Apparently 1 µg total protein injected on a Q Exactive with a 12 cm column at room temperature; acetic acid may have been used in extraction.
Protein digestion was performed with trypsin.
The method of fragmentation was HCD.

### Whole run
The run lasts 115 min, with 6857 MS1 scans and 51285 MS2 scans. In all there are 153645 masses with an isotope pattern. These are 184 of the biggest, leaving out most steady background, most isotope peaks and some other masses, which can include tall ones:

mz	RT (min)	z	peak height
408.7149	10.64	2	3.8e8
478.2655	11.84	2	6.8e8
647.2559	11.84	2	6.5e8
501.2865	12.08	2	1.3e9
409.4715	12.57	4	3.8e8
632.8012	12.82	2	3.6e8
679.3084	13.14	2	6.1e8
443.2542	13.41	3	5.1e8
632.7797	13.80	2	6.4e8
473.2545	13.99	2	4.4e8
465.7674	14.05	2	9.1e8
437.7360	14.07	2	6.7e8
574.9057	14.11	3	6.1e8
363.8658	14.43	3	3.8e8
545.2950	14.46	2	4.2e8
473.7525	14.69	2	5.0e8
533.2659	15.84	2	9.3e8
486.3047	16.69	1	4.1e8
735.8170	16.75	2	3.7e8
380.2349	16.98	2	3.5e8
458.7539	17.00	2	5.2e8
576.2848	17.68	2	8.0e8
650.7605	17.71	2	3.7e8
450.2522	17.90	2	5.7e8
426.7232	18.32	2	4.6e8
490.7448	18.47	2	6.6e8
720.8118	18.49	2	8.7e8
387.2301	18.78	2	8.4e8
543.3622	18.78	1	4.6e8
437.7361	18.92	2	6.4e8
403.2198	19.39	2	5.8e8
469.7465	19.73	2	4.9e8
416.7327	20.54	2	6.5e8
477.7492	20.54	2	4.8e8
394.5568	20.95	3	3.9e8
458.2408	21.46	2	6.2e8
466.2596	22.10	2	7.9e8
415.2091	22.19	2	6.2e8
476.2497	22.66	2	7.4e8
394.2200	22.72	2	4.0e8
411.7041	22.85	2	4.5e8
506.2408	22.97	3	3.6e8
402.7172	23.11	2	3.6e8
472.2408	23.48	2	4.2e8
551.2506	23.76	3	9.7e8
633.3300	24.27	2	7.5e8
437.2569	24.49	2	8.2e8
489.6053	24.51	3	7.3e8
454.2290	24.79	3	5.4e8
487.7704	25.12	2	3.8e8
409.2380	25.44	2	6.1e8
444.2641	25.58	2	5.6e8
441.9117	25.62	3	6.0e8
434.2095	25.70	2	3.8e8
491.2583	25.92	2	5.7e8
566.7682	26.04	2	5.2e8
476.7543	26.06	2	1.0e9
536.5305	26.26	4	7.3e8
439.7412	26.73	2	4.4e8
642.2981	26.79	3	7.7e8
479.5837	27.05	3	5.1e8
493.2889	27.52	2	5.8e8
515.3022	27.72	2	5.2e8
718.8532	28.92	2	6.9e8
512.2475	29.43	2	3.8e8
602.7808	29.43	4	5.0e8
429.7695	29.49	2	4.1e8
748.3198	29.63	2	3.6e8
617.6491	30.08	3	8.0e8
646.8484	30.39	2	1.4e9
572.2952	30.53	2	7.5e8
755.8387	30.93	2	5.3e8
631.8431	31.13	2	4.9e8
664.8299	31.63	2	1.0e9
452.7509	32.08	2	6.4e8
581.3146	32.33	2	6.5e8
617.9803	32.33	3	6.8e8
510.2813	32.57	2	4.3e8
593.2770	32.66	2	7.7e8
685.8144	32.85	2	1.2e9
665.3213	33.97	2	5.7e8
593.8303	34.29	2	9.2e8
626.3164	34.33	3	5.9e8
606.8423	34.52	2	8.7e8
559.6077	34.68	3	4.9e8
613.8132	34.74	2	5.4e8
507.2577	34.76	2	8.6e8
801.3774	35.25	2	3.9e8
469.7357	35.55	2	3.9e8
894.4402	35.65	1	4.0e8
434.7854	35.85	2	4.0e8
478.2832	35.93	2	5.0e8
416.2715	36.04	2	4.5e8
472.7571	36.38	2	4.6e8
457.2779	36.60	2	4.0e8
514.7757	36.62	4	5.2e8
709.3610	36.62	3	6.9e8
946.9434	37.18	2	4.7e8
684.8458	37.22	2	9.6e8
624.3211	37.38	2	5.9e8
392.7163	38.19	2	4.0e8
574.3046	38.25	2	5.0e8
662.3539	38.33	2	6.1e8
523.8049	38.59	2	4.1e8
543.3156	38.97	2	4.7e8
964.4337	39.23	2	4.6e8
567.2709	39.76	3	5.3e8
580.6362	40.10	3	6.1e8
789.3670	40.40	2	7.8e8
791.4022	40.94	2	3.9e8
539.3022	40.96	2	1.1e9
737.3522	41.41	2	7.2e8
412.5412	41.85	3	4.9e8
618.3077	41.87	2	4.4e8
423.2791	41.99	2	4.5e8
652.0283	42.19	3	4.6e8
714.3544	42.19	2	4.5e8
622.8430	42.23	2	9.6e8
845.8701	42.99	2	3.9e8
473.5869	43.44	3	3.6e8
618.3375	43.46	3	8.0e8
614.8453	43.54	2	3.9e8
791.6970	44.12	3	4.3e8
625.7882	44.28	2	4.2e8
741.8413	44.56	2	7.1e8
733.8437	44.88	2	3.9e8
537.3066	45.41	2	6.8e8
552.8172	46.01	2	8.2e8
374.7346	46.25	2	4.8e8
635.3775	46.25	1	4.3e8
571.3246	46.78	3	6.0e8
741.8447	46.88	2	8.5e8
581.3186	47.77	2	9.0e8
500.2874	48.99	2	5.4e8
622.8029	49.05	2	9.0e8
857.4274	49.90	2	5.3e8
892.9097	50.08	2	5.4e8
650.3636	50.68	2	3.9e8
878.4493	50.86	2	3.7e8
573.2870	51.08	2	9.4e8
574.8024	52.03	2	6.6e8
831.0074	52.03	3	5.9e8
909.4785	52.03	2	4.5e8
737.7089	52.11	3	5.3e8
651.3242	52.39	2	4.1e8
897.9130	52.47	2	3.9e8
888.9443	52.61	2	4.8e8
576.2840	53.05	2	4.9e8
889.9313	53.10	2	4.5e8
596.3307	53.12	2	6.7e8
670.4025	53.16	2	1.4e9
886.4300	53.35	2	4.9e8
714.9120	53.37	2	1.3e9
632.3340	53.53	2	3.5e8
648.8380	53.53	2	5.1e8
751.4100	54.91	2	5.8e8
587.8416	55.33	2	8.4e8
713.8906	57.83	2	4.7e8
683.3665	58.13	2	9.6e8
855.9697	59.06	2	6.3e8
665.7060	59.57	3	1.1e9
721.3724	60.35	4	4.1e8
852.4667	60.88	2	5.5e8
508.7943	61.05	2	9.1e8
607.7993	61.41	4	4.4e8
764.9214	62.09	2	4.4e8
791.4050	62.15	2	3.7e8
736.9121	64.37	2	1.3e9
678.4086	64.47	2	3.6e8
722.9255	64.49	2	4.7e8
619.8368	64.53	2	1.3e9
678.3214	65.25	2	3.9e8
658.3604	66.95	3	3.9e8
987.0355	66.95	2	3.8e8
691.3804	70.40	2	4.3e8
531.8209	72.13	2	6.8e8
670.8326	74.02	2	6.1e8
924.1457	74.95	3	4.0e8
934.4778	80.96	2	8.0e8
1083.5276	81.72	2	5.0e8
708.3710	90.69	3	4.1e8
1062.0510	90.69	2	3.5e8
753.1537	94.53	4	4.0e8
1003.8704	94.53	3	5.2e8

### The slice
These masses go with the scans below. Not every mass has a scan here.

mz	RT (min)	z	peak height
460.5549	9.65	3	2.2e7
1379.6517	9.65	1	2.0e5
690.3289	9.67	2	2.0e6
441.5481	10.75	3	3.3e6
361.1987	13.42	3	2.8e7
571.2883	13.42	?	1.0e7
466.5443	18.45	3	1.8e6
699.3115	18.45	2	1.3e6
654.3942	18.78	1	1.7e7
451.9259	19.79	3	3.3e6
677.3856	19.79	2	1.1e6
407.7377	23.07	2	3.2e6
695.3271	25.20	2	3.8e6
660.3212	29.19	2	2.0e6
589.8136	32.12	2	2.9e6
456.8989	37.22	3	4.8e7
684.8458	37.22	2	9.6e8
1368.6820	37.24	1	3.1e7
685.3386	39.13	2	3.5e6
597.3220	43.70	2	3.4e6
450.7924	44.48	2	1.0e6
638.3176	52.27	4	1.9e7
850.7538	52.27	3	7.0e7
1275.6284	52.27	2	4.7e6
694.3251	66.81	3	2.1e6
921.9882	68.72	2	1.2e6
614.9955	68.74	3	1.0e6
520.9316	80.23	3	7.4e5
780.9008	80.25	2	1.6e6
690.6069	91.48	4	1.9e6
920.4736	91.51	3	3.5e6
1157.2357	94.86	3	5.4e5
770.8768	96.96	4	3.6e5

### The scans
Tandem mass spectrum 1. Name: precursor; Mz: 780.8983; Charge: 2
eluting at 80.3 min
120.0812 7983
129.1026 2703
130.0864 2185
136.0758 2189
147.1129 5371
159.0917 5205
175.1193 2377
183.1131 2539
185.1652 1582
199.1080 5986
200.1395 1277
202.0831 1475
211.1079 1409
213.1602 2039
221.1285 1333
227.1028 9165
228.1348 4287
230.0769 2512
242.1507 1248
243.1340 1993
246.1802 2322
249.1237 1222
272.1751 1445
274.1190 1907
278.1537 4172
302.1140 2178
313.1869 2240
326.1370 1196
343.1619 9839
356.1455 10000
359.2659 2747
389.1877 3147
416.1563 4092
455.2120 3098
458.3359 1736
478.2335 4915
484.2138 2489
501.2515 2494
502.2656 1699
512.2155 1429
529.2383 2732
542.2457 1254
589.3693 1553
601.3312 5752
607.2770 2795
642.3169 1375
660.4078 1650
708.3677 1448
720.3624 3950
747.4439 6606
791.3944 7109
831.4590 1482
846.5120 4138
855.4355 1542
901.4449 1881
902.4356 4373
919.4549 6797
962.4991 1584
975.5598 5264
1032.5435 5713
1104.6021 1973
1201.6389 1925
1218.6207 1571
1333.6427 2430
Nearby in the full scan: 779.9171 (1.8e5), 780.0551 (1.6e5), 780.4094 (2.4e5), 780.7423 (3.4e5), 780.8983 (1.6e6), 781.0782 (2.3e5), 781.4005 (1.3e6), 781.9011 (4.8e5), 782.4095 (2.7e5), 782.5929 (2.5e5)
Annotation: y1 +K 147.1129; y2 +M 278.1537; y4 +AE 478.2335; y5 +E 607.2770; y6 +L 720.3624; y7 +A 791.3944; y8 +Q 919.4549; y9 +L 1032.5435; y10 +W 1218.6207; y11 +D 1333.6427; b2 +IN 228.1348; b3 +D 343.1619; b4 +W 529.2383; y1-H2O 129.1026; y1-NH3 130.0864; y3-H2O 389.1877; y8-H2O 901.4449; y8-NH3 902.4356; b2-NH3 211.1079; b3-NH3 326.1370; b4-NH3 512.2155; a2 200.1395; internal ND-CO 202.0831; internal ND 230.0769; internal LQ 242.1507; internal LE 243.1340; internal DW-CO 274.1190; internal DW 302.1140; internal LQA 313.1869; internal NDW 416.1563; immonium W 159.0917
Best candidate: INDWLQALEAEMK
Match probability: 0.90

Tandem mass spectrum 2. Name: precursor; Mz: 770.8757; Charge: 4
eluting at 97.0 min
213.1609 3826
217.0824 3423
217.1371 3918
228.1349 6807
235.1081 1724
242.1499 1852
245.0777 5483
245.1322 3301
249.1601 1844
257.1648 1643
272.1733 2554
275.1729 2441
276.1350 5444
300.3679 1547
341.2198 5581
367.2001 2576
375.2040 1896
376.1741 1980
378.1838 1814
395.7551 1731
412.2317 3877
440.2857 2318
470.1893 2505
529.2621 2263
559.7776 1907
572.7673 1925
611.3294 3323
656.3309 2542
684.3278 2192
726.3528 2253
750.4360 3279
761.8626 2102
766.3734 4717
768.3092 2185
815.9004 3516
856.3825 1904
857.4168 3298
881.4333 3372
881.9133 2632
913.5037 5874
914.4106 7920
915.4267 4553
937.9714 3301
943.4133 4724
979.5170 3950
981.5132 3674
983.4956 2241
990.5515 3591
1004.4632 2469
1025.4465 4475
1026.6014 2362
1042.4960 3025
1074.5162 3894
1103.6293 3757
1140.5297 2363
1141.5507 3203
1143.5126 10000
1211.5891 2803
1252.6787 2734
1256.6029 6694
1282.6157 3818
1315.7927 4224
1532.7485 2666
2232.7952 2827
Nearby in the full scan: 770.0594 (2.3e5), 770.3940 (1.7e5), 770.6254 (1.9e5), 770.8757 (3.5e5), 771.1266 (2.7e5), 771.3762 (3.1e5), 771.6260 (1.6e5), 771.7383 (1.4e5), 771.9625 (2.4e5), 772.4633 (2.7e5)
Annotation: y2 +QK 275.1729; y3 +H 412.2317; y5 +AQ 611.3294; y6 +D 726.3528; y8 +GM 914.4106; y10 +TQ 1143.5126; y11 +L 1256.6029; y13 2+ +FQ 766.3734; y14 2+ +V 815.9004; y15 2+ +M 881.4333; y16 2+ +L 937.9714; b2 +LV 213.1609; b10 1074.5162; y9-NH3 1025.4465; y12-NH3 2+ 684.3278; b8-H2O 856.3825; b9-H2O 943.4133; internal VFQ 375.2040; internal MLM 376.1741; internal MVF 378.1838
Best candidate: LVC[Carbamidomethyl]GVDETSLMLMVFQLTQGMDAQHQK selected as M+1
Match probability: 0.99

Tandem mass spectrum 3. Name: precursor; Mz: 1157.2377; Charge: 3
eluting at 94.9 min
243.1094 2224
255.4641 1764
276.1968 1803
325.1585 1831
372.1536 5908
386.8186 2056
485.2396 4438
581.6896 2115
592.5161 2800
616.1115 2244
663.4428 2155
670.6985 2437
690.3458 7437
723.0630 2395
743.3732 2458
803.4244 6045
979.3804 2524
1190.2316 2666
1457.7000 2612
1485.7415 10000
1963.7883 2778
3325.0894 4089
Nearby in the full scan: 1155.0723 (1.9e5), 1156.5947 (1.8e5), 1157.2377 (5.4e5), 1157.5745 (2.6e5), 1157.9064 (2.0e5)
Annotation: none made
Best candidate: no reliable match

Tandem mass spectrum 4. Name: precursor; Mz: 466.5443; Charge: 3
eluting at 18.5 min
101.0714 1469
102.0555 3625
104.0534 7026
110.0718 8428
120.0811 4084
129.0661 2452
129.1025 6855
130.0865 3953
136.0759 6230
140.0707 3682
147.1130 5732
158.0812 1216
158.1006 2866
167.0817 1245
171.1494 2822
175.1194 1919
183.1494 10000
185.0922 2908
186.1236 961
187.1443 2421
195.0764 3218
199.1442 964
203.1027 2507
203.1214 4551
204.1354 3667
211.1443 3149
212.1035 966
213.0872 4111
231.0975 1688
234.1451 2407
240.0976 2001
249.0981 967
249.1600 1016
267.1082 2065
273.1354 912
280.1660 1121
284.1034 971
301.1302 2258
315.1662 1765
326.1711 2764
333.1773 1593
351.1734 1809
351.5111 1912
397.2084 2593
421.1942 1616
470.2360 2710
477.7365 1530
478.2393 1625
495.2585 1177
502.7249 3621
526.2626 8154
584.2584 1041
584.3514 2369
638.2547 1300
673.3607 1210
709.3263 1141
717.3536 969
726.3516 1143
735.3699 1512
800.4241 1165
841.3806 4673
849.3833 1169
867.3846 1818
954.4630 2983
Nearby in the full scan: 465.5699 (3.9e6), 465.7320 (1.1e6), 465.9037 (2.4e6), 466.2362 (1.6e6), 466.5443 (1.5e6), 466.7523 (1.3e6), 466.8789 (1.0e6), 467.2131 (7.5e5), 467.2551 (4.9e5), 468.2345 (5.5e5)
Annotation: y1 +K 147.1130; y5 495.2585; y8 +EQD 867.3846; y9 2+ +H 502.7249; y10 2+ +Y 584.2584; y1-H2O 129.1025; y1-NH3 130.0865; y8-H2O 849.3833; a2 203.1214; immonium Q 101.0714; immonium E 102.0555; immonium M 104.0534; immonium H 110.0718; immonium F 120.0811; immonium Y 136.0759
Best candidate: MVYHEQDGSGFK
Match probability: 0.90

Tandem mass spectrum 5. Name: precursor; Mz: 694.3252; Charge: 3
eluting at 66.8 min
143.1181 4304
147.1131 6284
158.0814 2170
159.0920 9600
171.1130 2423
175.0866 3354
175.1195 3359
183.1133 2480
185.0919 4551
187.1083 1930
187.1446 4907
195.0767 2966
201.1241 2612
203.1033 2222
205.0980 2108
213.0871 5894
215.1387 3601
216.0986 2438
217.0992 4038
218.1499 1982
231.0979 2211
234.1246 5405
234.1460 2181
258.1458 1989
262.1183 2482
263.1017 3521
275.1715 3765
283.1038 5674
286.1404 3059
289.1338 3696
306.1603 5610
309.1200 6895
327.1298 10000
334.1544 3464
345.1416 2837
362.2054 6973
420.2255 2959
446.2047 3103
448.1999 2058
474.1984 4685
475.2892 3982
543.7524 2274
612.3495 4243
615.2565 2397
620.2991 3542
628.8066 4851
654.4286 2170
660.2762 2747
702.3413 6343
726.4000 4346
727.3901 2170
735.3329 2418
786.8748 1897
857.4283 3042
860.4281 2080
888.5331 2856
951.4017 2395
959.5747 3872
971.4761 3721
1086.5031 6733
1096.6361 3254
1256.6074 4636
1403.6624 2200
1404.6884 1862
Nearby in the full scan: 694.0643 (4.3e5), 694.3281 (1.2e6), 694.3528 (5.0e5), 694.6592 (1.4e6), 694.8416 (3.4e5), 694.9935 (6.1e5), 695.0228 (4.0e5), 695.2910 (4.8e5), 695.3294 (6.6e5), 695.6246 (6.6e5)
Annotation: y1 +K 147.1131; y2 +A 218.1499; y3 +G 275.1715; y4 +S 362.2054; y5 +L 475.2892; y6 +H 612.3495; y8 +MN 857.4283; y9 +N 971.4761; y10 +D 1086.5031; y10 2+ 543.7524; y12 +GL 1256.6074; y12 2+ 628.8066; y13 +F 1403.6624; y13 2+ 702.3413; b2 +ET 231.0979; b3 +N 345.1416; y2-NH3 201.1241; y3-NH3 258.1458; y12-NH3 2+ 620.2991; y14-NH3 2+ 786.8748; b2-H2O 213.0871; b3-H2O 327.1298; b4-H2O 474.1984; b5-H2O 660.2762; a2 203.1033; internal GL-CO 143.1181; internal GL 171.1130; internal FG 205.0980; internal TN 216.0986; internal NF-CO 234.1246; internal NF 262.1183; internal GLD 286.1404; internal FW-CO 306.1603; internal FW 334.1544; internal NFW 448.1999; immonium W 159.0920
Best candidate: ETNFWFGLDNMNHLSGAK
Match probability: 0.99

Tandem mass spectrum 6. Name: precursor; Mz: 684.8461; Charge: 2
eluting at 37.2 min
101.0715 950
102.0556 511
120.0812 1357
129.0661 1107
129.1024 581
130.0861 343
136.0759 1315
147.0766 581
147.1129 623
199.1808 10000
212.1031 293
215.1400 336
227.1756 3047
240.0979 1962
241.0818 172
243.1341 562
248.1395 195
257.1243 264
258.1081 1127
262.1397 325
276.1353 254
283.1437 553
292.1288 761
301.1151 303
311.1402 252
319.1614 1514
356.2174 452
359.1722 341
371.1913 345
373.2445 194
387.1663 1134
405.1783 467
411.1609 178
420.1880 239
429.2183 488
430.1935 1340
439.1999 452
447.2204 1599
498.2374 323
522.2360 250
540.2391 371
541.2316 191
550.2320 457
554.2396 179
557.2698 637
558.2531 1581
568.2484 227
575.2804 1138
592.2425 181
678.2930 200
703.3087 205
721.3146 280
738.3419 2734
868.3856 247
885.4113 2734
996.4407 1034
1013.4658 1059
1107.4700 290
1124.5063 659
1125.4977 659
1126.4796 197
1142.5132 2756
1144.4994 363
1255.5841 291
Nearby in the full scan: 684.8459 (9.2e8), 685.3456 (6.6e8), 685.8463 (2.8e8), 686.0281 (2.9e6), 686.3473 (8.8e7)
Annotation: y1 +K 147.1129; y2 +D 262.1397; y3 +G 319.1614; y4 +Q 447.2204; y5 +Q 575.2804; y6 +Y 738.3419; y7 +F 885.4113; y8 +Q 1013.4658; y9 +E 1142.5132; b2 +LI 227.1756; b3 +E 356.2174; y1-H2O 129.1024; y1-NH3 130.0861; y4-NH3 430.1935; y5-H2O 557.2698; y5-NH3 558.2531; y6-NH3 721.3146; y7-NH3 868.3856; y8-NH3 996.4407; y8-H2O 2+ 498.2374; y9-H2O 1124.5063; a2 199.1808; internal IE-CO 215.1400; internal EQ-H2O 240.0979; internal IE 243.1341; internal QF-CO 248.1395; internal QQ 257.1243; internal EQ 258.1081; internal QF 276.1353; internal FY-CO 283.1437; internal YQ 292.1288; internal QGD 301.1151; internal FY 311.1402; internal IEQ 371.1913; internal EQF-H2O 387.1663; internal EQF 405.1783; internal YQQ 420.1880; internal QFY 439.1999; immonium Q 101.0715; immonium E 102.0556; immonium F 120.0812; immonium Y 136.0759
Best candidate: LIEQFYQQGDK
Match probability: 0.99

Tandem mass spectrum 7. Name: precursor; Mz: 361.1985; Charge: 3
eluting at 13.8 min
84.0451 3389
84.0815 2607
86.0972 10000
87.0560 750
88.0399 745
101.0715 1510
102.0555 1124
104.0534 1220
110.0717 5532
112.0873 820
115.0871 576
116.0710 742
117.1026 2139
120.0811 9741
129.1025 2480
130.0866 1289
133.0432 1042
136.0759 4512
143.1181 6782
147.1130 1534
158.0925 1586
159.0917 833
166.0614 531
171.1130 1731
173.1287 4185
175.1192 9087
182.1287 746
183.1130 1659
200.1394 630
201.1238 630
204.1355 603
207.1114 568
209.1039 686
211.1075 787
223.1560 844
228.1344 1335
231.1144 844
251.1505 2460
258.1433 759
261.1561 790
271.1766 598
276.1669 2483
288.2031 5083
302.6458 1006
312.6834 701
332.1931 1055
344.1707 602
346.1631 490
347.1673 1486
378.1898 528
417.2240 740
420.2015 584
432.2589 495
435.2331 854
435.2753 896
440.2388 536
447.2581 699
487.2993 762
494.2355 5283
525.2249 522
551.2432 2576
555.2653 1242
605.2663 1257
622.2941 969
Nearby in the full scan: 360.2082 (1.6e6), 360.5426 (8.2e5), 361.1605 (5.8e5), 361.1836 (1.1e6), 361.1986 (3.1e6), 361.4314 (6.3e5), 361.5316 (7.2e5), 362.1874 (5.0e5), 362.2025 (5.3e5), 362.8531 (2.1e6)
Annotation: y1 +R 175.1192; y3 +QH 440.2388; y4 +D 555.2653; y6 2+ +SI 378.1898; b2 +QV 228.1344; y1-NH3 158.0925; b2-NH3 211.1075; a1 101.0715; a2 200.1394; internal IDQH 494.2355; immonium Q-NH3 84.0451; immonium L/I 86.0972; immonium D 88.0399; immonium H 110.0717; immonium R-NH3 112.0873
Best candidate: QVVSIDQHR
Match probability: 0.95

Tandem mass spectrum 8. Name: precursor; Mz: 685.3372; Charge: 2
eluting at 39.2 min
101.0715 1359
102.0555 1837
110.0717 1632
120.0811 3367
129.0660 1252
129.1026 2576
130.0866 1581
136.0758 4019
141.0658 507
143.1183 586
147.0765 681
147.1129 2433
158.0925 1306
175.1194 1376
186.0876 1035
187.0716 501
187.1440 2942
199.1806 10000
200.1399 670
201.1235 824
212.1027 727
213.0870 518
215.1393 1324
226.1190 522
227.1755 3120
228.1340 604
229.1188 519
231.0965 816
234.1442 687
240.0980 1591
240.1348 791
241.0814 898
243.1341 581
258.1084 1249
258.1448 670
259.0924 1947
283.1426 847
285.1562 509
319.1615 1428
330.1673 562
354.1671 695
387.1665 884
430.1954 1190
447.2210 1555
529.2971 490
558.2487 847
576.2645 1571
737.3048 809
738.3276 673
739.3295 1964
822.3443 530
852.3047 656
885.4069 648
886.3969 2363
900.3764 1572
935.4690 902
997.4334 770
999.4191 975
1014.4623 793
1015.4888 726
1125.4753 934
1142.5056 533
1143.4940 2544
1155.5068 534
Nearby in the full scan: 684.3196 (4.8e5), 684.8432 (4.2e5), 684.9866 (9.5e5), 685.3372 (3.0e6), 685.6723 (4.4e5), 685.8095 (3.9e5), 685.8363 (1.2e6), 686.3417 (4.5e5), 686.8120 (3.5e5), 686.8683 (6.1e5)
Relative to scan 6, the neutral mass is about 0.98 Da heavier. Recurring here: scan 6's b2, y1, y3 and y4. Shifted by that mass: scan 6's y5 to 576.2645, y6 to 739.3295, y7 to 886.3969, y8 to 1014.4623, y9 to 1143.4940.
Annotation: y1 +K 147.1129; y3 +GD 319.1615; y4 +Q 447.2210; y5 +Q[Deamidated] 576.2645; y6 +Y 739.3295; y7 +F 886.3969; y8 +Q 1014.4623; y9 +E 1143.4940; b2 +LI 227.1755; y1-H2O 129.1026; y1-NH3 130.0866; y4-NH3 430.1954; y5-H2O 558.2487; y8-NH3 997.4334; y9-H2O 1125.4753; a2 199.1806; internal QG-CO 158.0925; internal QG 186.0876; internal IE-CO 215.1393; internal EQ-H2O 240.0980; internal IE 243.1341; internal EQ 258.1084; immonium Q 101.0715; immonium E 102.0555; immonium F 120.0811; immonium Y 136.0758
Best candidate: LIEQFYQ[Deamidated]QGDK
Match probability: 0.98

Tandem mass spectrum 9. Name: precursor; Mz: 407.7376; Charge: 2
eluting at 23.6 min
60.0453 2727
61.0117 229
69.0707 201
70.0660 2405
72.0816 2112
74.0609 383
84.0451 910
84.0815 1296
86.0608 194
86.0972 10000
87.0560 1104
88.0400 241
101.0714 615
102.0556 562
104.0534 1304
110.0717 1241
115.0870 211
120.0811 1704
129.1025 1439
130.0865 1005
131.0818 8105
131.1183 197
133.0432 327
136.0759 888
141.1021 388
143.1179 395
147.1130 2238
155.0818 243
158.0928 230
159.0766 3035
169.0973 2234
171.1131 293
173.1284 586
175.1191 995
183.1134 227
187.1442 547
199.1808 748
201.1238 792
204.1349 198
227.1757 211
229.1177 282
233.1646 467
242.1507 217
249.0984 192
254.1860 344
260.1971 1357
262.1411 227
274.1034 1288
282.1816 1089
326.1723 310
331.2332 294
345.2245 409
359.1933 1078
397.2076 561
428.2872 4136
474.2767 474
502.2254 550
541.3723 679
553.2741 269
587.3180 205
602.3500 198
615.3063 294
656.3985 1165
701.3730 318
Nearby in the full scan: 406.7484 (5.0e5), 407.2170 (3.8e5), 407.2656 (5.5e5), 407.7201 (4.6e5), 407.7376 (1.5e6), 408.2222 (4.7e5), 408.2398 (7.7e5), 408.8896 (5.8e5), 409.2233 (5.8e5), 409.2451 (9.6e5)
Annotation: y1 +K 147.1130; y2 +I 260.1971; y3 +A 331.2332; y4 +P 428.2872; y5 +I 541.3723; y6 +D 656.3985; b2 +SA 159.0766; b3 +D 274.1034; y1-H2O 129.1025; y1-NH3 130.0865; a1 60.0453; a2 131.0818; internal PA-CO 141.1021; internal PA 169.0973; internal DI-CO 201.1238; internal DI 229.1177; internal IPA 282.1816; internal DIP 326.1723; internal ADIP 397.2076; immonium P 70.0660; immonium K-NH3 84.0815; immonium L/I 86.0972; immonium D 88.0400
Best candidate: SADIPAIK
Match probability: 0.99

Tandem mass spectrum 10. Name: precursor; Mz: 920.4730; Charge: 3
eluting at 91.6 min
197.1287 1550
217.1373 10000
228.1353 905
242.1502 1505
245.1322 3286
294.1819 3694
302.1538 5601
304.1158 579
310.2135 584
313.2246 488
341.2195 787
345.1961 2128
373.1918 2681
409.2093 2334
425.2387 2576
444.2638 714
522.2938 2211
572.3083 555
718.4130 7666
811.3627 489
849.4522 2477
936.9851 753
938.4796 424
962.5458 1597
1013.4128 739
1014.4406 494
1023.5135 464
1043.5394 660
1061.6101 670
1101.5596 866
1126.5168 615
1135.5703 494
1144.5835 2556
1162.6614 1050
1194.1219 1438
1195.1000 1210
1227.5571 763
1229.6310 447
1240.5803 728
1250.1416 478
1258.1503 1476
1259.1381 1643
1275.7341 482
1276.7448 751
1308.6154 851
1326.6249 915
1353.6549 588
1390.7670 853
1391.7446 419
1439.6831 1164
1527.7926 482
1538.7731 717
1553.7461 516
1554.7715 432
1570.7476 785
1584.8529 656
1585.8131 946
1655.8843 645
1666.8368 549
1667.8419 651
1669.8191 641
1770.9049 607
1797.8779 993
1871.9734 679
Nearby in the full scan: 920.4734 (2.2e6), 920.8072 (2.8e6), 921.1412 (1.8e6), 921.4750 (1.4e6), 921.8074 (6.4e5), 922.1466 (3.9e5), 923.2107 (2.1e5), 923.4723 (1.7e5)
Annotation: y2 +FK 294.1819; y3 +D 409.2093; y4 +I 522.2938; y6 +PV 718.4130; y7 +M 849.4522; y7 2+ 425.2387; y8 +L 962.5458; y9 +V 1061.6101; y10 +T 1162.6614; y11 +L 1275.7341; y12 +D 1390.7670; y14 +GH 1584.8529; y15 +A 1655.8843; y16 +D 1770.9049; y17 +T 1871.9734; y19 2+ +TL 1043.5394; y21 2+ +SD 1144.5835; y22 2+ +V 1194.1219; y23 2+ +A 1229.6310; y24 2+ +G 1258.1503; b2 +ML 245.1322; b3 +G 302.1538; b4 +A 373.1918; b18 1797.8779; y21-H2O 2+ 1135.5703; a2 217.1373; a4 345.1961; internal PV 197.1287; internal GAV 228.1353; internal LGA 242.1502; internal SDT 304.1158; internal PVI 310.2135; internal LGAV 341.2195; internal PVIDF 572.3083; y11 iso1 1276.7448
Best candidate: MLGAVSDTLTDAGHDLTVLMPVIDFK
Match probability: 0.99

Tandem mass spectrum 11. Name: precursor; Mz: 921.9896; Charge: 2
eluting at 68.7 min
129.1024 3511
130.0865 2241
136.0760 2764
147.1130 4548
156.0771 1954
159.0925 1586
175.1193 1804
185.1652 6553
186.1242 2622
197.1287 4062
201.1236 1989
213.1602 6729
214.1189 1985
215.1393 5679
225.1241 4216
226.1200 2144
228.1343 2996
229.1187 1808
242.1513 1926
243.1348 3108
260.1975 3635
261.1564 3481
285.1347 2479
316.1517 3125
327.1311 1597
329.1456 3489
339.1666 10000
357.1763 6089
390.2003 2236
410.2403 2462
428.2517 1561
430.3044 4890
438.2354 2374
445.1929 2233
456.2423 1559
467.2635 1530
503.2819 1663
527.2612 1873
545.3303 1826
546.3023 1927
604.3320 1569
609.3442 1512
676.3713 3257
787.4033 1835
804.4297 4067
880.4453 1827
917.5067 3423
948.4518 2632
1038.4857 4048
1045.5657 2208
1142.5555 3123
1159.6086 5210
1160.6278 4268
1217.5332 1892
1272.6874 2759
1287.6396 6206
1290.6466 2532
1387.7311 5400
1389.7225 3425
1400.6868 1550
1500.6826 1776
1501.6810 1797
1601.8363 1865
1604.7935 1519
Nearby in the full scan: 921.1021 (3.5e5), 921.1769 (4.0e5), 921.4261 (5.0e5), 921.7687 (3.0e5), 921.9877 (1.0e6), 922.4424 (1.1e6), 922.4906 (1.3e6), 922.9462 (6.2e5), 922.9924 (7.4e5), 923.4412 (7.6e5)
Annotation: y1 +K 147.1130; y2 +L 260.1975; y4 +GI 430.3044; y5 +D 545.3303; y6 +M 676.3713; y7 +Q 804.4297; y8 +L 917.5067; y9 +Q 1045.5657; y10 +N 1159.6086; y11 +L 1272.6874; y12 +D 1387.7311; b2 +EL 243.1348; b3 +N 357.1763; b4 +V 456.2423; y1-H2O 129.1024; y1-NH3 130.0865; y7-NH3 787.4033; b2-H2O 225.1241; b3-H2O 339.1666; b4-H2O 438.2354; a2 215.1393; a4 428.2517; internal NV-CO 186.1242; internal DL-CO 201.1236; internal NV 214.1189; internal LN 228.1343; internal DL 229.1187; internal QL 242.1513; internal NVD 329.1456
Best candidate: ELNVDLNQLQMDGILK
Match probability: 0.99

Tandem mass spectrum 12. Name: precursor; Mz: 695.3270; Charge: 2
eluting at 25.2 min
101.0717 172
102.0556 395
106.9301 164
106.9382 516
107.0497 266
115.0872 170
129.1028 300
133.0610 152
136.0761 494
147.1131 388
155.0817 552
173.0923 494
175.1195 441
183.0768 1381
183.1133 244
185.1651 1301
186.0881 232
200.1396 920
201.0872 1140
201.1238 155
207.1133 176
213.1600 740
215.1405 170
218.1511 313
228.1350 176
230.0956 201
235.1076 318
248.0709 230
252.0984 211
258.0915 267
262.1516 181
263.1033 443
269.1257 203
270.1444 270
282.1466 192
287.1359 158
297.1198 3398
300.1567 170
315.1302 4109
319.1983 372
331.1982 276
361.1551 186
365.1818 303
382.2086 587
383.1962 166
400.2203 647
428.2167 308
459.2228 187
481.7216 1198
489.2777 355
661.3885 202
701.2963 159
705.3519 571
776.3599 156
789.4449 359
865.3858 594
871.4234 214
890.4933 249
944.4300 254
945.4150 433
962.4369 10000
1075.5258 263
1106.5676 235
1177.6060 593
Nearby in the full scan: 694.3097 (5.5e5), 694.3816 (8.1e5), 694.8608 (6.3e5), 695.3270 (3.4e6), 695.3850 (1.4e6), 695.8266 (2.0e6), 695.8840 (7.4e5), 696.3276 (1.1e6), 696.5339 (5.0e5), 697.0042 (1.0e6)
Annotation: y1 +R 175.1195; y2 +S 262.1516; y4 +NL 489.2777; y6 +SE 705.3519; y7 +C[Carbamidomethyl] 865.3858; y8 +P 962.4369; y8 2+ 481.7216; y9 +I 1075.5258; b2 +EA 201.0872; b3 +N 315.1302; b4 +I 428.2167; y8-H2O 944.4300; y8-NH3 945.4150; b2-H2O 183.0768; b3-H2O 297.1198; a1 102.0556; a2 173.0923; a3 287.1359; a4 400.2203; internal LS-H2O 183.1133; internal AN 186.0881; internal NI-CO 200.1396; internal LS 201.1238; internal NI 228.1350; internal PC[Carbamidomethyl]-CO 230.0956; internal C[Carbamidomethyl]S 248.0709; internal PC[Carbamidomethyl] 258.0915; internal PC[Carbamidomethyl]SENL 701.2963
Best candidate: EANIPC[Carbamidomethyl]SENLSR
Match probability: 0.99
Looks chimeric with: VIADTTGAATTQLK/2 at m/z 695.38, with y1 147.1131; b2 213.1600; y6 661.3885; y8 789.4449; y9 890.4933; y11 1106.5676; y12 1177.6060

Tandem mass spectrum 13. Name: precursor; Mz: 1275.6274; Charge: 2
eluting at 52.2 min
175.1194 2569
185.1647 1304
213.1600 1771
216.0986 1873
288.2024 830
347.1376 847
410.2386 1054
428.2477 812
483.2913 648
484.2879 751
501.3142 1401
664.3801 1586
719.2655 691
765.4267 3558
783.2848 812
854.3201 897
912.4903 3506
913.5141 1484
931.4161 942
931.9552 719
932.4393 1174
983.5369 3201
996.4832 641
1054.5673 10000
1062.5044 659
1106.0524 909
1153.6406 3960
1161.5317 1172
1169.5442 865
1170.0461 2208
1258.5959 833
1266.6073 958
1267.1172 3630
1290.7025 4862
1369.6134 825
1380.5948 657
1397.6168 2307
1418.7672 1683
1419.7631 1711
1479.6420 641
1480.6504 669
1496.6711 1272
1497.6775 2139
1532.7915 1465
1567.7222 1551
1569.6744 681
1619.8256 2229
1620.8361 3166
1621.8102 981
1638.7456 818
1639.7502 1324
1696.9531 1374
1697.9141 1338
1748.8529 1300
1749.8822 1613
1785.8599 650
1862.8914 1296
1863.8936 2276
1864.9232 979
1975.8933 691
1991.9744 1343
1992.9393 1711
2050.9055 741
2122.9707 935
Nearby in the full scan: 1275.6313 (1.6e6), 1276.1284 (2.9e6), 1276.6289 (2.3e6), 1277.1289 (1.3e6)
Annotation: y1 +R 175.1194; y2 +L 288.2024; y4 +NV 501.3142; y5 +Y 664.3801; y6 +T 765.4267; y7 +F 912.4903; y8 +A 983.5369; y9 +A 1054.5673; y10 +V 1153.6406; y11 +H 1290.7025; y12 +Q 1418.7672; y13 +N 1532.7915; y14 +S 1619.8256; y15 +E 1748.8529; y16 +N 1862.8914; y16 2+ 931.9552; y17 +E 1991.9744; y17 2+ 996.4832; y18 +M 2122.9707; y20 2+ +SQ 1169.5442; b2 +IV 213.1600; b4 +SQ 428.2477; b8 931.4161; b12 1397.6168; b13 +V 1496.6711; b14 +A 1567.7222; b15 +A 1638.7456; y4-NH3 484.2879; b4-H2O 410.2386; b12-NH3 1380.5948; b13-NH3 1479.6420; a2 185.1647; a12 1369.6134; precursor-H2O 2+ 1266.6073; precursor-NH3 2+ 1267.1172; internal SQ 216.0986; internal SQM 347.1376; y20 2+ iso1 1170.0461; y12 iso1 1419.7631; b13-NH3 iso1 1480.6504; b13 iso1 1497.6775; y14 iso1 1620.8361; b15 iso1 1639.7502; y16 iso1 1863.8936
Best candidate: IVSQMENESNQHVAAFTYNVLR
Match probability: 0.99

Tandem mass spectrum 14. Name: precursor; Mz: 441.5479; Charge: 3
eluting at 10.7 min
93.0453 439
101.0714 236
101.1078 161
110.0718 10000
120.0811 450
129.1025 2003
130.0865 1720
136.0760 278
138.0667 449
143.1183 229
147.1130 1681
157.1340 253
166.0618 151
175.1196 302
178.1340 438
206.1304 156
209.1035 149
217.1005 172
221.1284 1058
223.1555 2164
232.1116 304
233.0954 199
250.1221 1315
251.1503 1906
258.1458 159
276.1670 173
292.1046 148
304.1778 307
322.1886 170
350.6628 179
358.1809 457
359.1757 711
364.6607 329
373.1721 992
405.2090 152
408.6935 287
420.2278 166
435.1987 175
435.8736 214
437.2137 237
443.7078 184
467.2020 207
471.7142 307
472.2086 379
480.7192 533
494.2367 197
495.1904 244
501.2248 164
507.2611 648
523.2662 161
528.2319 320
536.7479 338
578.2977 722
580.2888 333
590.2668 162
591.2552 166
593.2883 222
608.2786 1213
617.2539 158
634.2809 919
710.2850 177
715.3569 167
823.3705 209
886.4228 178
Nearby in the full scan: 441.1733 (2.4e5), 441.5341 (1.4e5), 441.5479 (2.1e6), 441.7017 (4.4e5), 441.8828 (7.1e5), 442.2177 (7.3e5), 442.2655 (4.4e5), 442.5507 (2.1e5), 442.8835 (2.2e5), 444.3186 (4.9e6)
Annotation: y1 +K 147.1130; y2 +C 250.1221; y4 +GL 420.2278; y5 +S 507.2611; y6 +A 578.2977; y7 +H 715.3569; y7 2+ 358.1809; y9 +GN 886.4228; y9 2+ 443.7078; y10 2+ +D 501.2248; y11 2+ +A 536.7479; y12 2+ +L 593.2883; b2 +HL 251.1503; b3 +A 322.1886; b4 +D 437.2137; b5 +G 494.2367; b6 +N 608.2786; b7 2+ +H 373.1721; b8 2+ +A 408.6935; b10 2+ +SG 480.7192; y1-H2O 129.1025; y1-NH3 130.0865; y2-H2O 232.1116; y2-NH3 233.0954; y9-NH3 2+ 435.1987; y11-NH3 2+ 528.2319; b3-H2O 304.1778; b6-H2O 590.2668; b6-NH3 591.2552; b7-NH3 2+ 364.6607; b10-H2O 2+ 471.7142; b10-NH3 2+ 472.2086; a2 223.1555; a6 580.2888; precursor-NH3 3+ 435.8736; internal HA 209.1035; internal LC 217.1005; internal SGL 258.1458; immonium K 101.1078; immonium H 110.0718
Best candidate: HLADGNHASGLCK
Match probability: 0.99

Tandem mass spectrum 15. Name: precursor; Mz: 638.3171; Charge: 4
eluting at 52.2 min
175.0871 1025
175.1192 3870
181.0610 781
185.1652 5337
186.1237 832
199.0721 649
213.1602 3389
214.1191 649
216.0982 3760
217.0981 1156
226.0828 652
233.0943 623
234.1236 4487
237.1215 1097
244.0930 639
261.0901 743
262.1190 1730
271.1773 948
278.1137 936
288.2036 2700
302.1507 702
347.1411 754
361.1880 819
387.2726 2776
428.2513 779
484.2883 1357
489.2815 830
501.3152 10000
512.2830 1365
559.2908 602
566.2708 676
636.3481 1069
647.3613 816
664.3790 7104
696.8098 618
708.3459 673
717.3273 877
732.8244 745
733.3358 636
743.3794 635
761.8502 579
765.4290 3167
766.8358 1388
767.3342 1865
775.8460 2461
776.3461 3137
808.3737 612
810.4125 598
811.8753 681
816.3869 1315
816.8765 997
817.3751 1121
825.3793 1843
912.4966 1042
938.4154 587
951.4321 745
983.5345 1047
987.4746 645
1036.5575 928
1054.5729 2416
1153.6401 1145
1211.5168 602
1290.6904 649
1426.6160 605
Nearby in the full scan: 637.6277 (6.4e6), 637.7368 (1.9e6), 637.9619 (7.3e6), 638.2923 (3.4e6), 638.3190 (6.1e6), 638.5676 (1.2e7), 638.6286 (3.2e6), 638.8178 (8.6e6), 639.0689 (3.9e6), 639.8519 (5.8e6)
Same neutral mass as scan 13, at another charge and at about the same time. Shared peaks include that scan's y4, y5, y6, y7, y8, y9, y10 and y11.
Annotation: y1 +R 175.1192; y2 +L 288.2036; y3 +V 387.2726; y4 +N 501.3152; y5 +Y 664.3790; y6 +T 765.4290; y7 +F 912.4966; y8 +A 983.5345; y9 +A 1054.5729; y10 +V 1153.6401; y11 +H 1290.6904; y14 2+ +SNQ 810.4125; y18 3+ 708.3459; b2 +IV 213.1602; b4 +SQ 428.2513; b5 +M 559.2908; y2-NH3 271.1773; y4-NH3 484.2883; y9-H2O 1036.5575; y17-H2O 2+ 987.4746; b14-NH3 2+ 775.8460; a2 185.1652; internal NV-CO 186.1237; internal NV 214.1191; internal SQ 216.0982; internal EN-H2O 226.0828; internal ME-CO 233.0943; internal EN 244.0930; internal ME 261.0901; internal YN 278.1137; internal SQM 347.1411; b14-NH3 2+ iso1 776.3461
Best candidate: IVSQMENESNQHVAAFTYNVLR
Match probability: 0.99

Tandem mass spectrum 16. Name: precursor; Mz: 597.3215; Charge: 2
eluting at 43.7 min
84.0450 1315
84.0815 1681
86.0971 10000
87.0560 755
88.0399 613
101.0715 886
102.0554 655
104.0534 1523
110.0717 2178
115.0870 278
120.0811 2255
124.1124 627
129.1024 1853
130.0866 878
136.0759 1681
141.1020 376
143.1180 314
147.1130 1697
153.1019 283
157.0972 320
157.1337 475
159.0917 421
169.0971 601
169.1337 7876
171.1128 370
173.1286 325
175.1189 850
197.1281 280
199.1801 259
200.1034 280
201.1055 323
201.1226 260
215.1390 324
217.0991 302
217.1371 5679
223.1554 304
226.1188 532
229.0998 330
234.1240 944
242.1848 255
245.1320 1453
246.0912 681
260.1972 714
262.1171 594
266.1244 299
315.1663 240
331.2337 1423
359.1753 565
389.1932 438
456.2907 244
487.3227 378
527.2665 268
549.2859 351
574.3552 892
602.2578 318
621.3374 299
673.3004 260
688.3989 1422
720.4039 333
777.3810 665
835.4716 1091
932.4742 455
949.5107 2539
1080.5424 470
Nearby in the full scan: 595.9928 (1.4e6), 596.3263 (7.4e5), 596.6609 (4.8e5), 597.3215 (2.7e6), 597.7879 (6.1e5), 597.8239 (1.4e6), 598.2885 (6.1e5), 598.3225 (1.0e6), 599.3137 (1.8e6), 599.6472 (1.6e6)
Annotation: y1 +K 147.1130; y2 +L 260.1972; y3 +A 331.2337; y5 +GV 487.3227; y6 +S 574.3552; y7 +N 688.3989; y8 +F 835.4716; y9 +N 949.5107; y10 +M 1080.5424; b2 +LM 245.1320; b3 +N 359.1753; y1-H2O 129.1024; y1-NH3 130.0866; y2-H2O 242.1848; a2 217.1371; internal VA-CO 143.1180; internal GV 157.0972; internal VA 171.1128; internal NF-CO 234.1240; internal MN 246.0912; internal NF 262.1171; internal SGVA 315.1663; immonium K-NH3 84.0815; immonium L/I 86.0971; immonium N 87.0560; immonium M 104.0534; immonium F 120.0811
Best candidate: LMNFNSGVALK
Match probability: 0.99

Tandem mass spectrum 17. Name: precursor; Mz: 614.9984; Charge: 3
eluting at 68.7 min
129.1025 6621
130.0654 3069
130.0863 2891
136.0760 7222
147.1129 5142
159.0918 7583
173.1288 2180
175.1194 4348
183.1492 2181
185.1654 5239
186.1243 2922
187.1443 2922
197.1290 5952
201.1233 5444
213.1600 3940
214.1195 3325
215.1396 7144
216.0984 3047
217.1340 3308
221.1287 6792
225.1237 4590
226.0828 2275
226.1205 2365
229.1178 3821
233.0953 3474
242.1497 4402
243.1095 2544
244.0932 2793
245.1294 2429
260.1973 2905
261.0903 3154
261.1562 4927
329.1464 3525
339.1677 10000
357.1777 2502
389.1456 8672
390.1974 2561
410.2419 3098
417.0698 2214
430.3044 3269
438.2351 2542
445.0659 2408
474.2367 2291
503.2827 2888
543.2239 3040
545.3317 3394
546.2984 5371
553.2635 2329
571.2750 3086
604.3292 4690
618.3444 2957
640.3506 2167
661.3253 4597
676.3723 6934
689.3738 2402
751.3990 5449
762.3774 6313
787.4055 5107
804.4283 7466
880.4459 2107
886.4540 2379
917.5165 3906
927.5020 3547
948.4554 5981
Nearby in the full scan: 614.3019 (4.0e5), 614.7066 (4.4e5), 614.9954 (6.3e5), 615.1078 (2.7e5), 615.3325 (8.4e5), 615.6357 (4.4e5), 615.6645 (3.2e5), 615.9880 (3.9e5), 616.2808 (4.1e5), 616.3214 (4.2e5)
Same neutral mass as scan 11, in a different charge state and at about the same time. The peaks in common include that scan's b3, y1, y2, y4, y5, y6, y7 and y8.
Annotation: y1 +K 147.1129; y2 +L 260.1973; y3 2+ +I 187.1443; y4 +G 430.3044; y5 +D 545.3317; y6 +M 676.3723; y7 +Q 804.4283; y8 +L 917.5165; b3 +ELN 357.1777; b5 +VD 571.2750; y1-H2O 129.1025; y1-NH3 130.0863; y7-NH3 787.4055; b2-H2O 225.1237; b3-H2O 339.1677; b4-H2O 438.2351; b5-H2O 553.2635; a2 215.1396; internal NVD 329.1464
Best candidate: ELNVDLNQLQMDGILK
Match probability: 0.90
Looks chimeric with: LQSQVTLQWTDGNTVR/3 at m/z 615.99, with y1 175.1194; b2 242.1497; y5 546.2984; y6 661.3253; y7 762.3774; y8 948.4554

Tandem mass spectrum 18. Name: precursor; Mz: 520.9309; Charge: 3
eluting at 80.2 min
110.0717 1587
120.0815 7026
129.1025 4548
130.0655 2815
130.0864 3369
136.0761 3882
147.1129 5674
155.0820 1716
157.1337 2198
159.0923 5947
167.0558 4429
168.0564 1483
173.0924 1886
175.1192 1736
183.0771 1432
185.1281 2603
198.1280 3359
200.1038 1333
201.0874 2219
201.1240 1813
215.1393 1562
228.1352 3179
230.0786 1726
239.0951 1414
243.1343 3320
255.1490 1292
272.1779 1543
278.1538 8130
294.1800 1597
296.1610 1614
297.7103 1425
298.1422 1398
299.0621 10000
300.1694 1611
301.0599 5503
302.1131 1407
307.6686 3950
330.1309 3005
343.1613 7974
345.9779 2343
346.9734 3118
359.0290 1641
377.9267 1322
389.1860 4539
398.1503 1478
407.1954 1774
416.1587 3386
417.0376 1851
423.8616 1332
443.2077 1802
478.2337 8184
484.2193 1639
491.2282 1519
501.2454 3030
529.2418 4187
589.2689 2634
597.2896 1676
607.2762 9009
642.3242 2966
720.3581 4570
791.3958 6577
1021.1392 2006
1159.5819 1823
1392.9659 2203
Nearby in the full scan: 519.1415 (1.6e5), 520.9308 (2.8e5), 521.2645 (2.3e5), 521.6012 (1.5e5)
The same neutral mass as scan 1, at another charge and at about the same time. The peaks in common include that scan's b3, b4, y1, y2, y4, y5, y6 and y7.
Annotation: y1 +K 147.1129; y2 +M 278.1538; y3 +E 407.1954; y4 +A 478.2337; y5 +E 607.2762; y6 +L 720.3581; y7 +A 791.3958; b2 +IN 228.1352; b3 +D 343.1613; b4 +W 529.2418; b5 +L 642.3242; y1-H2O 129.1025; y1-NH3 130.0864; y3-H2O 389.1860; y5-H2O 589.2689; a4 501.2454; internal EAE 330.1309; internal NDW 416.1587; immonium W 159.0923
Best candidate: INDWLQALEAEMK
Match probability: 0.99

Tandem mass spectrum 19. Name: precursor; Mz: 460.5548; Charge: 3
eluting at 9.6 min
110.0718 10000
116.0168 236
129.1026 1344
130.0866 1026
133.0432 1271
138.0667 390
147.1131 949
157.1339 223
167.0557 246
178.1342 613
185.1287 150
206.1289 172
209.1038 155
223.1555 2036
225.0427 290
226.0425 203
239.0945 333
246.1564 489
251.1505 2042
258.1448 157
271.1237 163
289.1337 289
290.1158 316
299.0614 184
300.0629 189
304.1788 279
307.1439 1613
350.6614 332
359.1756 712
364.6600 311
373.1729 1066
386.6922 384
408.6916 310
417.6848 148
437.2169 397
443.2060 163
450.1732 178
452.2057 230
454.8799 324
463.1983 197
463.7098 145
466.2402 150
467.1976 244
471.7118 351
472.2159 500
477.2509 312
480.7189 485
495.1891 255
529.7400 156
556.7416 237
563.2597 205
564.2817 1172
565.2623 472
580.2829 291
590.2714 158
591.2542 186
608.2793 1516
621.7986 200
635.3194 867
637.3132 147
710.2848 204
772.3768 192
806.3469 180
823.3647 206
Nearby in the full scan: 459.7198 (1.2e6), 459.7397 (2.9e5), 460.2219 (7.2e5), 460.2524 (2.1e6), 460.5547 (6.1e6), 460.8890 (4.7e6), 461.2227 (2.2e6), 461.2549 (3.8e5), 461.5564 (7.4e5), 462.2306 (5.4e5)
Relative to scan 14, this peptide measures about 57.02 Da heavier. Recurring here: that scan's b2, b4, b6, b7 2+, b8 2+, b10 2+ and y1. Moved by the same mass: scan 14's y2 to 307.1439, y4 to 477.2509, y5 to 564.2817, y6 to 635.3194, y7 to 772.3768.
Annotation: y1 +K 147.1131; y2 +C[Carbamidomethyl] 307.1439; y4 +GL 477.2509; y5 +S 564.2817; y6 +A 635.3194; y7 +H 772.3768; y7 2+ 386.6922; y10 2+ +DGN 529.7400; y11 2+ +A 565.2623; y12 2+ +L 621.7986; b2 +HL 251.1505; b4 +AD 437.2169; b6 +GN 608.2793; b7 2+ +H 373.1729; b8 2+ +A 408.6916; b9 2+ +S 452.2057; b10 2+ +G 480.7189; y1-H2O 129.1026; y1-NH3 130.0866; y2-H2O 289.1337; y2-NH3 290.1158; y9-NH3 2+ 463.7098; y11-NH3 2+ 556.7416; b3-H2O 304.1788; b6-H2O 590.2714; b6-NH3 591.2542; b7-NH3 2+ 364.6600; b9-H2O 2+ 443.2060; b10-H2O 2+ 471.7118; a2 223.1555; a6 580.2829; precursor-NH3 3+ 454.8799; internal LA-CO 157.1339; internal LA 185.1287; internal HA 209.1038; internal SGL 258.1448; immonium H 110.0718; immonium C(cam) 133.0432
Best candidate: HLADGNHASGLC[Carbamidomethyl]K
Match probability: 0.99

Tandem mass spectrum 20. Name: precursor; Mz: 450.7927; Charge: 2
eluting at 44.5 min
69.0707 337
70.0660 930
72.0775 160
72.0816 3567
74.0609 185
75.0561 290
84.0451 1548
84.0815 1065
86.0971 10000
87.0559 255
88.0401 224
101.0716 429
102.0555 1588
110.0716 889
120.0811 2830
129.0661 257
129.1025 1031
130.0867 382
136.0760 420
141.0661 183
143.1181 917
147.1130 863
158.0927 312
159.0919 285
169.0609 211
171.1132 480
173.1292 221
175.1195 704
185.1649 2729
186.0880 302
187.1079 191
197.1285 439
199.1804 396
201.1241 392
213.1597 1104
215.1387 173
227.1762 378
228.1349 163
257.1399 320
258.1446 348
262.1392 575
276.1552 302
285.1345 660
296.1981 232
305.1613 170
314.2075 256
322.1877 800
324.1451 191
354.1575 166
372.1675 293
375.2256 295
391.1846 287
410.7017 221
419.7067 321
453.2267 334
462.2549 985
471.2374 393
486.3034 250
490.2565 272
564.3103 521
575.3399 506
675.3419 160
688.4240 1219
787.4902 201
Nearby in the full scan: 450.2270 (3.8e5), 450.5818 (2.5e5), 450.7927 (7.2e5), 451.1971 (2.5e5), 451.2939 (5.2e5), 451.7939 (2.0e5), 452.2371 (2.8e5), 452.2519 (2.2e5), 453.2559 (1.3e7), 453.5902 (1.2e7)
Annotation: y1 +K 147.1130; y2 +D 262.1392; y3 +L 375.2256; y4 +S 462.2549; y5 +L 575.3399; y6 +I 688.4240; y7 +V 787.4902; b2 +IV 213.1597; y1-H2O 129.1025; y1-NH3 130.0867; a2 185.1649; internal LS-CO 173.1292; internal IL-CO 199.1804; internal LS 201.1241; internal IL 227.1762; internal ILS-H2O 296.1981; internal ILS 314.2075; immonium V 72.0816; immonium K-NH3 84.0815; immonium L/I 86.0971; immonium D 88.0401
Best candidate: IVILSLDK
Match probability: 0.99

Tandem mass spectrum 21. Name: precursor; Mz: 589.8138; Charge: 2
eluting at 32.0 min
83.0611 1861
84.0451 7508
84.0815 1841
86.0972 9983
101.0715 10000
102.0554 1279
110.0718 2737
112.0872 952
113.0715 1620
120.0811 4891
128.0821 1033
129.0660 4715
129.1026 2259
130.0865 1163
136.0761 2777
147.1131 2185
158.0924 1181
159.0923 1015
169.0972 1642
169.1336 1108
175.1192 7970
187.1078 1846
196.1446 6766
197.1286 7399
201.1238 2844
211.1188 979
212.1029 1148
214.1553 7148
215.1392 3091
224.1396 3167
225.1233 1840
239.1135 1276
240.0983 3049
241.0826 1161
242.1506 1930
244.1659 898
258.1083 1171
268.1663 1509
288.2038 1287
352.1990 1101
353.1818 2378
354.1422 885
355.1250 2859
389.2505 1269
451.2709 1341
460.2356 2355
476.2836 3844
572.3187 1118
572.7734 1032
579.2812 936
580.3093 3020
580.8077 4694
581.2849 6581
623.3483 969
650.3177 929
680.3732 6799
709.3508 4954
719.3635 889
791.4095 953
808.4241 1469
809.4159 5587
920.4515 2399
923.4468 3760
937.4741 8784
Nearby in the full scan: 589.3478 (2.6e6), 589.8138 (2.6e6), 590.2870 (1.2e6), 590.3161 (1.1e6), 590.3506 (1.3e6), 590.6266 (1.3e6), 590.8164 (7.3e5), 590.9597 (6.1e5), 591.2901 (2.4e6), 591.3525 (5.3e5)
Annotation: y1 +R 175.1192; y2 +L 288.2038; y3 +T 389.2505; y4 +S 476.2836; y5 +F 623.3483; y6 +G 680.3732; y7 +E 809.4159; y8 +Q 937.4741; b2 +QI 242.1506; y1-NH3 158.0924; y7-H2O 791.4095; y8-NH3 920.4515; y8-H2O 2+ 460.2356; b2-H2O 224.1396; b2-NH3 225.1233; b3-H2O 352.1990; b3-NH3 353.1818; a1 101.0715; a2 214.1553; precursor-H2O 2+ 580.8077; internal TL-H2O 197.1286; internal TL 215.1392; internal QE-H2O 240.0983; internal QE 258.1083; immonium E-H2O 84.0451; immonium L/I 86.0972; immonium E 102.0554; immonium R-NH3 112.0872; immonium F 120.0811
Best candidate: QIQEGFSTLR
Match probability: 0.99

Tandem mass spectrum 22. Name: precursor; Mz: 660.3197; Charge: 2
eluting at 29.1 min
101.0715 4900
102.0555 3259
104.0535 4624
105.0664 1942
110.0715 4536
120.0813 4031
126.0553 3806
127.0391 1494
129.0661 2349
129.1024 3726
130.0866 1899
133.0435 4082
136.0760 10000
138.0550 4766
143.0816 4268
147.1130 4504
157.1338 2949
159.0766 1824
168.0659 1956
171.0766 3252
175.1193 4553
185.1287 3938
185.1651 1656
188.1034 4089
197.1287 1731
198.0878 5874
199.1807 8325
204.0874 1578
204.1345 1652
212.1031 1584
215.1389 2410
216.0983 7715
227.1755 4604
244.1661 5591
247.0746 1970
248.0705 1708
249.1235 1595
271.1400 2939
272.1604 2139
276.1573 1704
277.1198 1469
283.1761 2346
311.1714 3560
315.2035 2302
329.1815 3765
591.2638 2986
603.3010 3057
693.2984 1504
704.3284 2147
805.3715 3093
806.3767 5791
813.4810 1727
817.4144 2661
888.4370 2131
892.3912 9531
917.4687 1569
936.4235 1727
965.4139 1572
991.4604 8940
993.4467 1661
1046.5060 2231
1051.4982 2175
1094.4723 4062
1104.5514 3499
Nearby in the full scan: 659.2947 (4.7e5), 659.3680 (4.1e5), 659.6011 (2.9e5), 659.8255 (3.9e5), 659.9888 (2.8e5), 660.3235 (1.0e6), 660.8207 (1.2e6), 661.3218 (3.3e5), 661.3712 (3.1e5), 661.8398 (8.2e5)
Annotation: y1 +R 175.1193; y4 +NWQ 603.3010; y7 +SSD 892.3912; y8 +V 991.4604; y9 +I 1104.5514; b2 +NT 216.0983; b3 +I 329.1815; b2-H2O 198.0878; b3-H2O 311.1714; a2 188.1034; immonium Q 101.0715
Best candidate: NTIVSSDNWQR
Match probability: 0.99

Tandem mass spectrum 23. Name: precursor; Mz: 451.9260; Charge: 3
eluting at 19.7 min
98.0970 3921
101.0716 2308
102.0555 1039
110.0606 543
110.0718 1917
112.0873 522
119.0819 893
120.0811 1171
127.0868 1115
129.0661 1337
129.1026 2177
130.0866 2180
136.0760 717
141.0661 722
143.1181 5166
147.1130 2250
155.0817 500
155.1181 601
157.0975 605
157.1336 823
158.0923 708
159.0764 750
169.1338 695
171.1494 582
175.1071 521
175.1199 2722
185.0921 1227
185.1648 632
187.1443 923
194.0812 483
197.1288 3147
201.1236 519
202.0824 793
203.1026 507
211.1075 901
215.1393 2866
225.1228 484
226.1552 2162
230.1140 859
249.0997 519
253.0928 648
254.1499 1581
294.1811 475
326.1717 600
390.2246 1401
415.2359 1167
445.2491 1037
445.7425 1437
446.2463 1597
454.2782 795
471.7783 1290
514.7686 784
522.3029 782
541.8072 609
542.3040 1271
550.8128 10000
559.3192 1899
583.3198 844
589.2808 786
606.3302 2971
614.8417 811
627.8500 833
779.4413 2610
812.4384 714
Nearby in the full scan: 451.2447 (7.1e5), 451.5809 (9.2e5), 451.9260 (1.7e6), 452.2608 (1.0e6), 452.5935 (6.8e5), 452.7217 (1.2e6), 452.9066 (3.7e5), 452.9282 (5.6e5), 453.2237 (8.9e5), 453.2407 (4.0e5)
Annotation: y1 +R 175.1199; y5 559.3192; y7 2+ +NR 415.2359; y8 2+ +L 471.7783; y11 2+ +TPN 627.8500; b2 +VT 201.1236; b10 2+ 541.8072; y1-NH3 158.0923; y4-H2O 454.2782; y7-NH3 812.4384; precursor-NH3 3+ 446.2463; immonium R-NH3 112.0873
Best candidate: VTPNLNRSLSPR
Match probability: 0.99

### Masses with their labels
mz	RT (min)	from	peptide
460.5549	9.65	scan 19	HLADGNHASGLC[Carbamidomethyl]K
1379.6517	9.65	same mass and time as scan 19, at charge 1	HLADGNHASGLC[Carbamidomethyl]K
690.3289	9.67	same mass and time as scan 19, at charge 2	HLADGNHASGLC[Carbamidomethyl]K
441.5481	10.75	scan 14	HLADGNHASGLCK
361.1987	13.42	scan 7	QVVSIDQHR
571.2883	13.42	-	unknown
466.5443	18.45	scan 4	MVYHEQDGSGFK
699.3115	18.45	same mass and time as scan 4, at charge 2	MVYHEQDGSGFK
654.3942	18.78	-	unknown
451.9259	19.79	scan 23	VTPNLNRSLSPR
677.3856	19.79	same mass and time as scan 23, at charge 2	VTPNLNRSLSPR
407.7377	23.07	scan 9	SADIPAIK
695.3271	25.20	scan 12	EANIPC[Carbamidomethyl]SENLSR
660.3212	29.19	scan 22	NTIVSSDNWQR
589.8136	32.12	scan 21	QIQEGFSTLR
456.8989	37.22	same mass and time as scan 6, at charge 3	LIEQFYQQGDK
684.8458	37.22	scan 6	LIEQFYQQGDK
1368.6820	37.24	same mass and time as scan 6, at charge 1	LIEQFYQQGDK
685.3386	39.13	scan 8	LIEQFYQ[Deamidated]QGDK
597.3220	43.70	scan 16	LMNFNSGVALK
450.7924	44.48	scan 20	IVILSLDK
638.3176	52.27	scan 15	IVSQMENESNQHVAAFTYNVLR
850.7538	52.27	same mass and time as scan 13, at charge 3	IVSQMENESNQHVAAFTYNVLR
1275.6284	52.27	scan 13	IVSQMENESNQHVAAFTYNVLR
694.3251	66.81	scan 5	ETNFWFGLDNMNHLSGAK
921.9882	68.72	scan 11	ELNVDLNQLQMDGILK
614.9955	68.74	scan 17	ELNVDLNQLQMDGILK
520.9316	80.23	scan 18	INDWLQALEAEMK
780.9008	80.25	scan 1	INDWLQALEAEMK
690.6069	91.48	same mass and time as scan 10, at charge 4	MLGAVSDTLTDAGHDLTVLMPVIDFK
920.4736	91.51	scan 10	MLGAVSDTLTDAGHDLTVLMPVIDFK
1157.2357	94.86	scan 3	unknown
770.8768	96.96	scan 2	LVC[Carbamidomethyl]GVDETSLMLMVFQLTQGMDAQHQK selected as M+1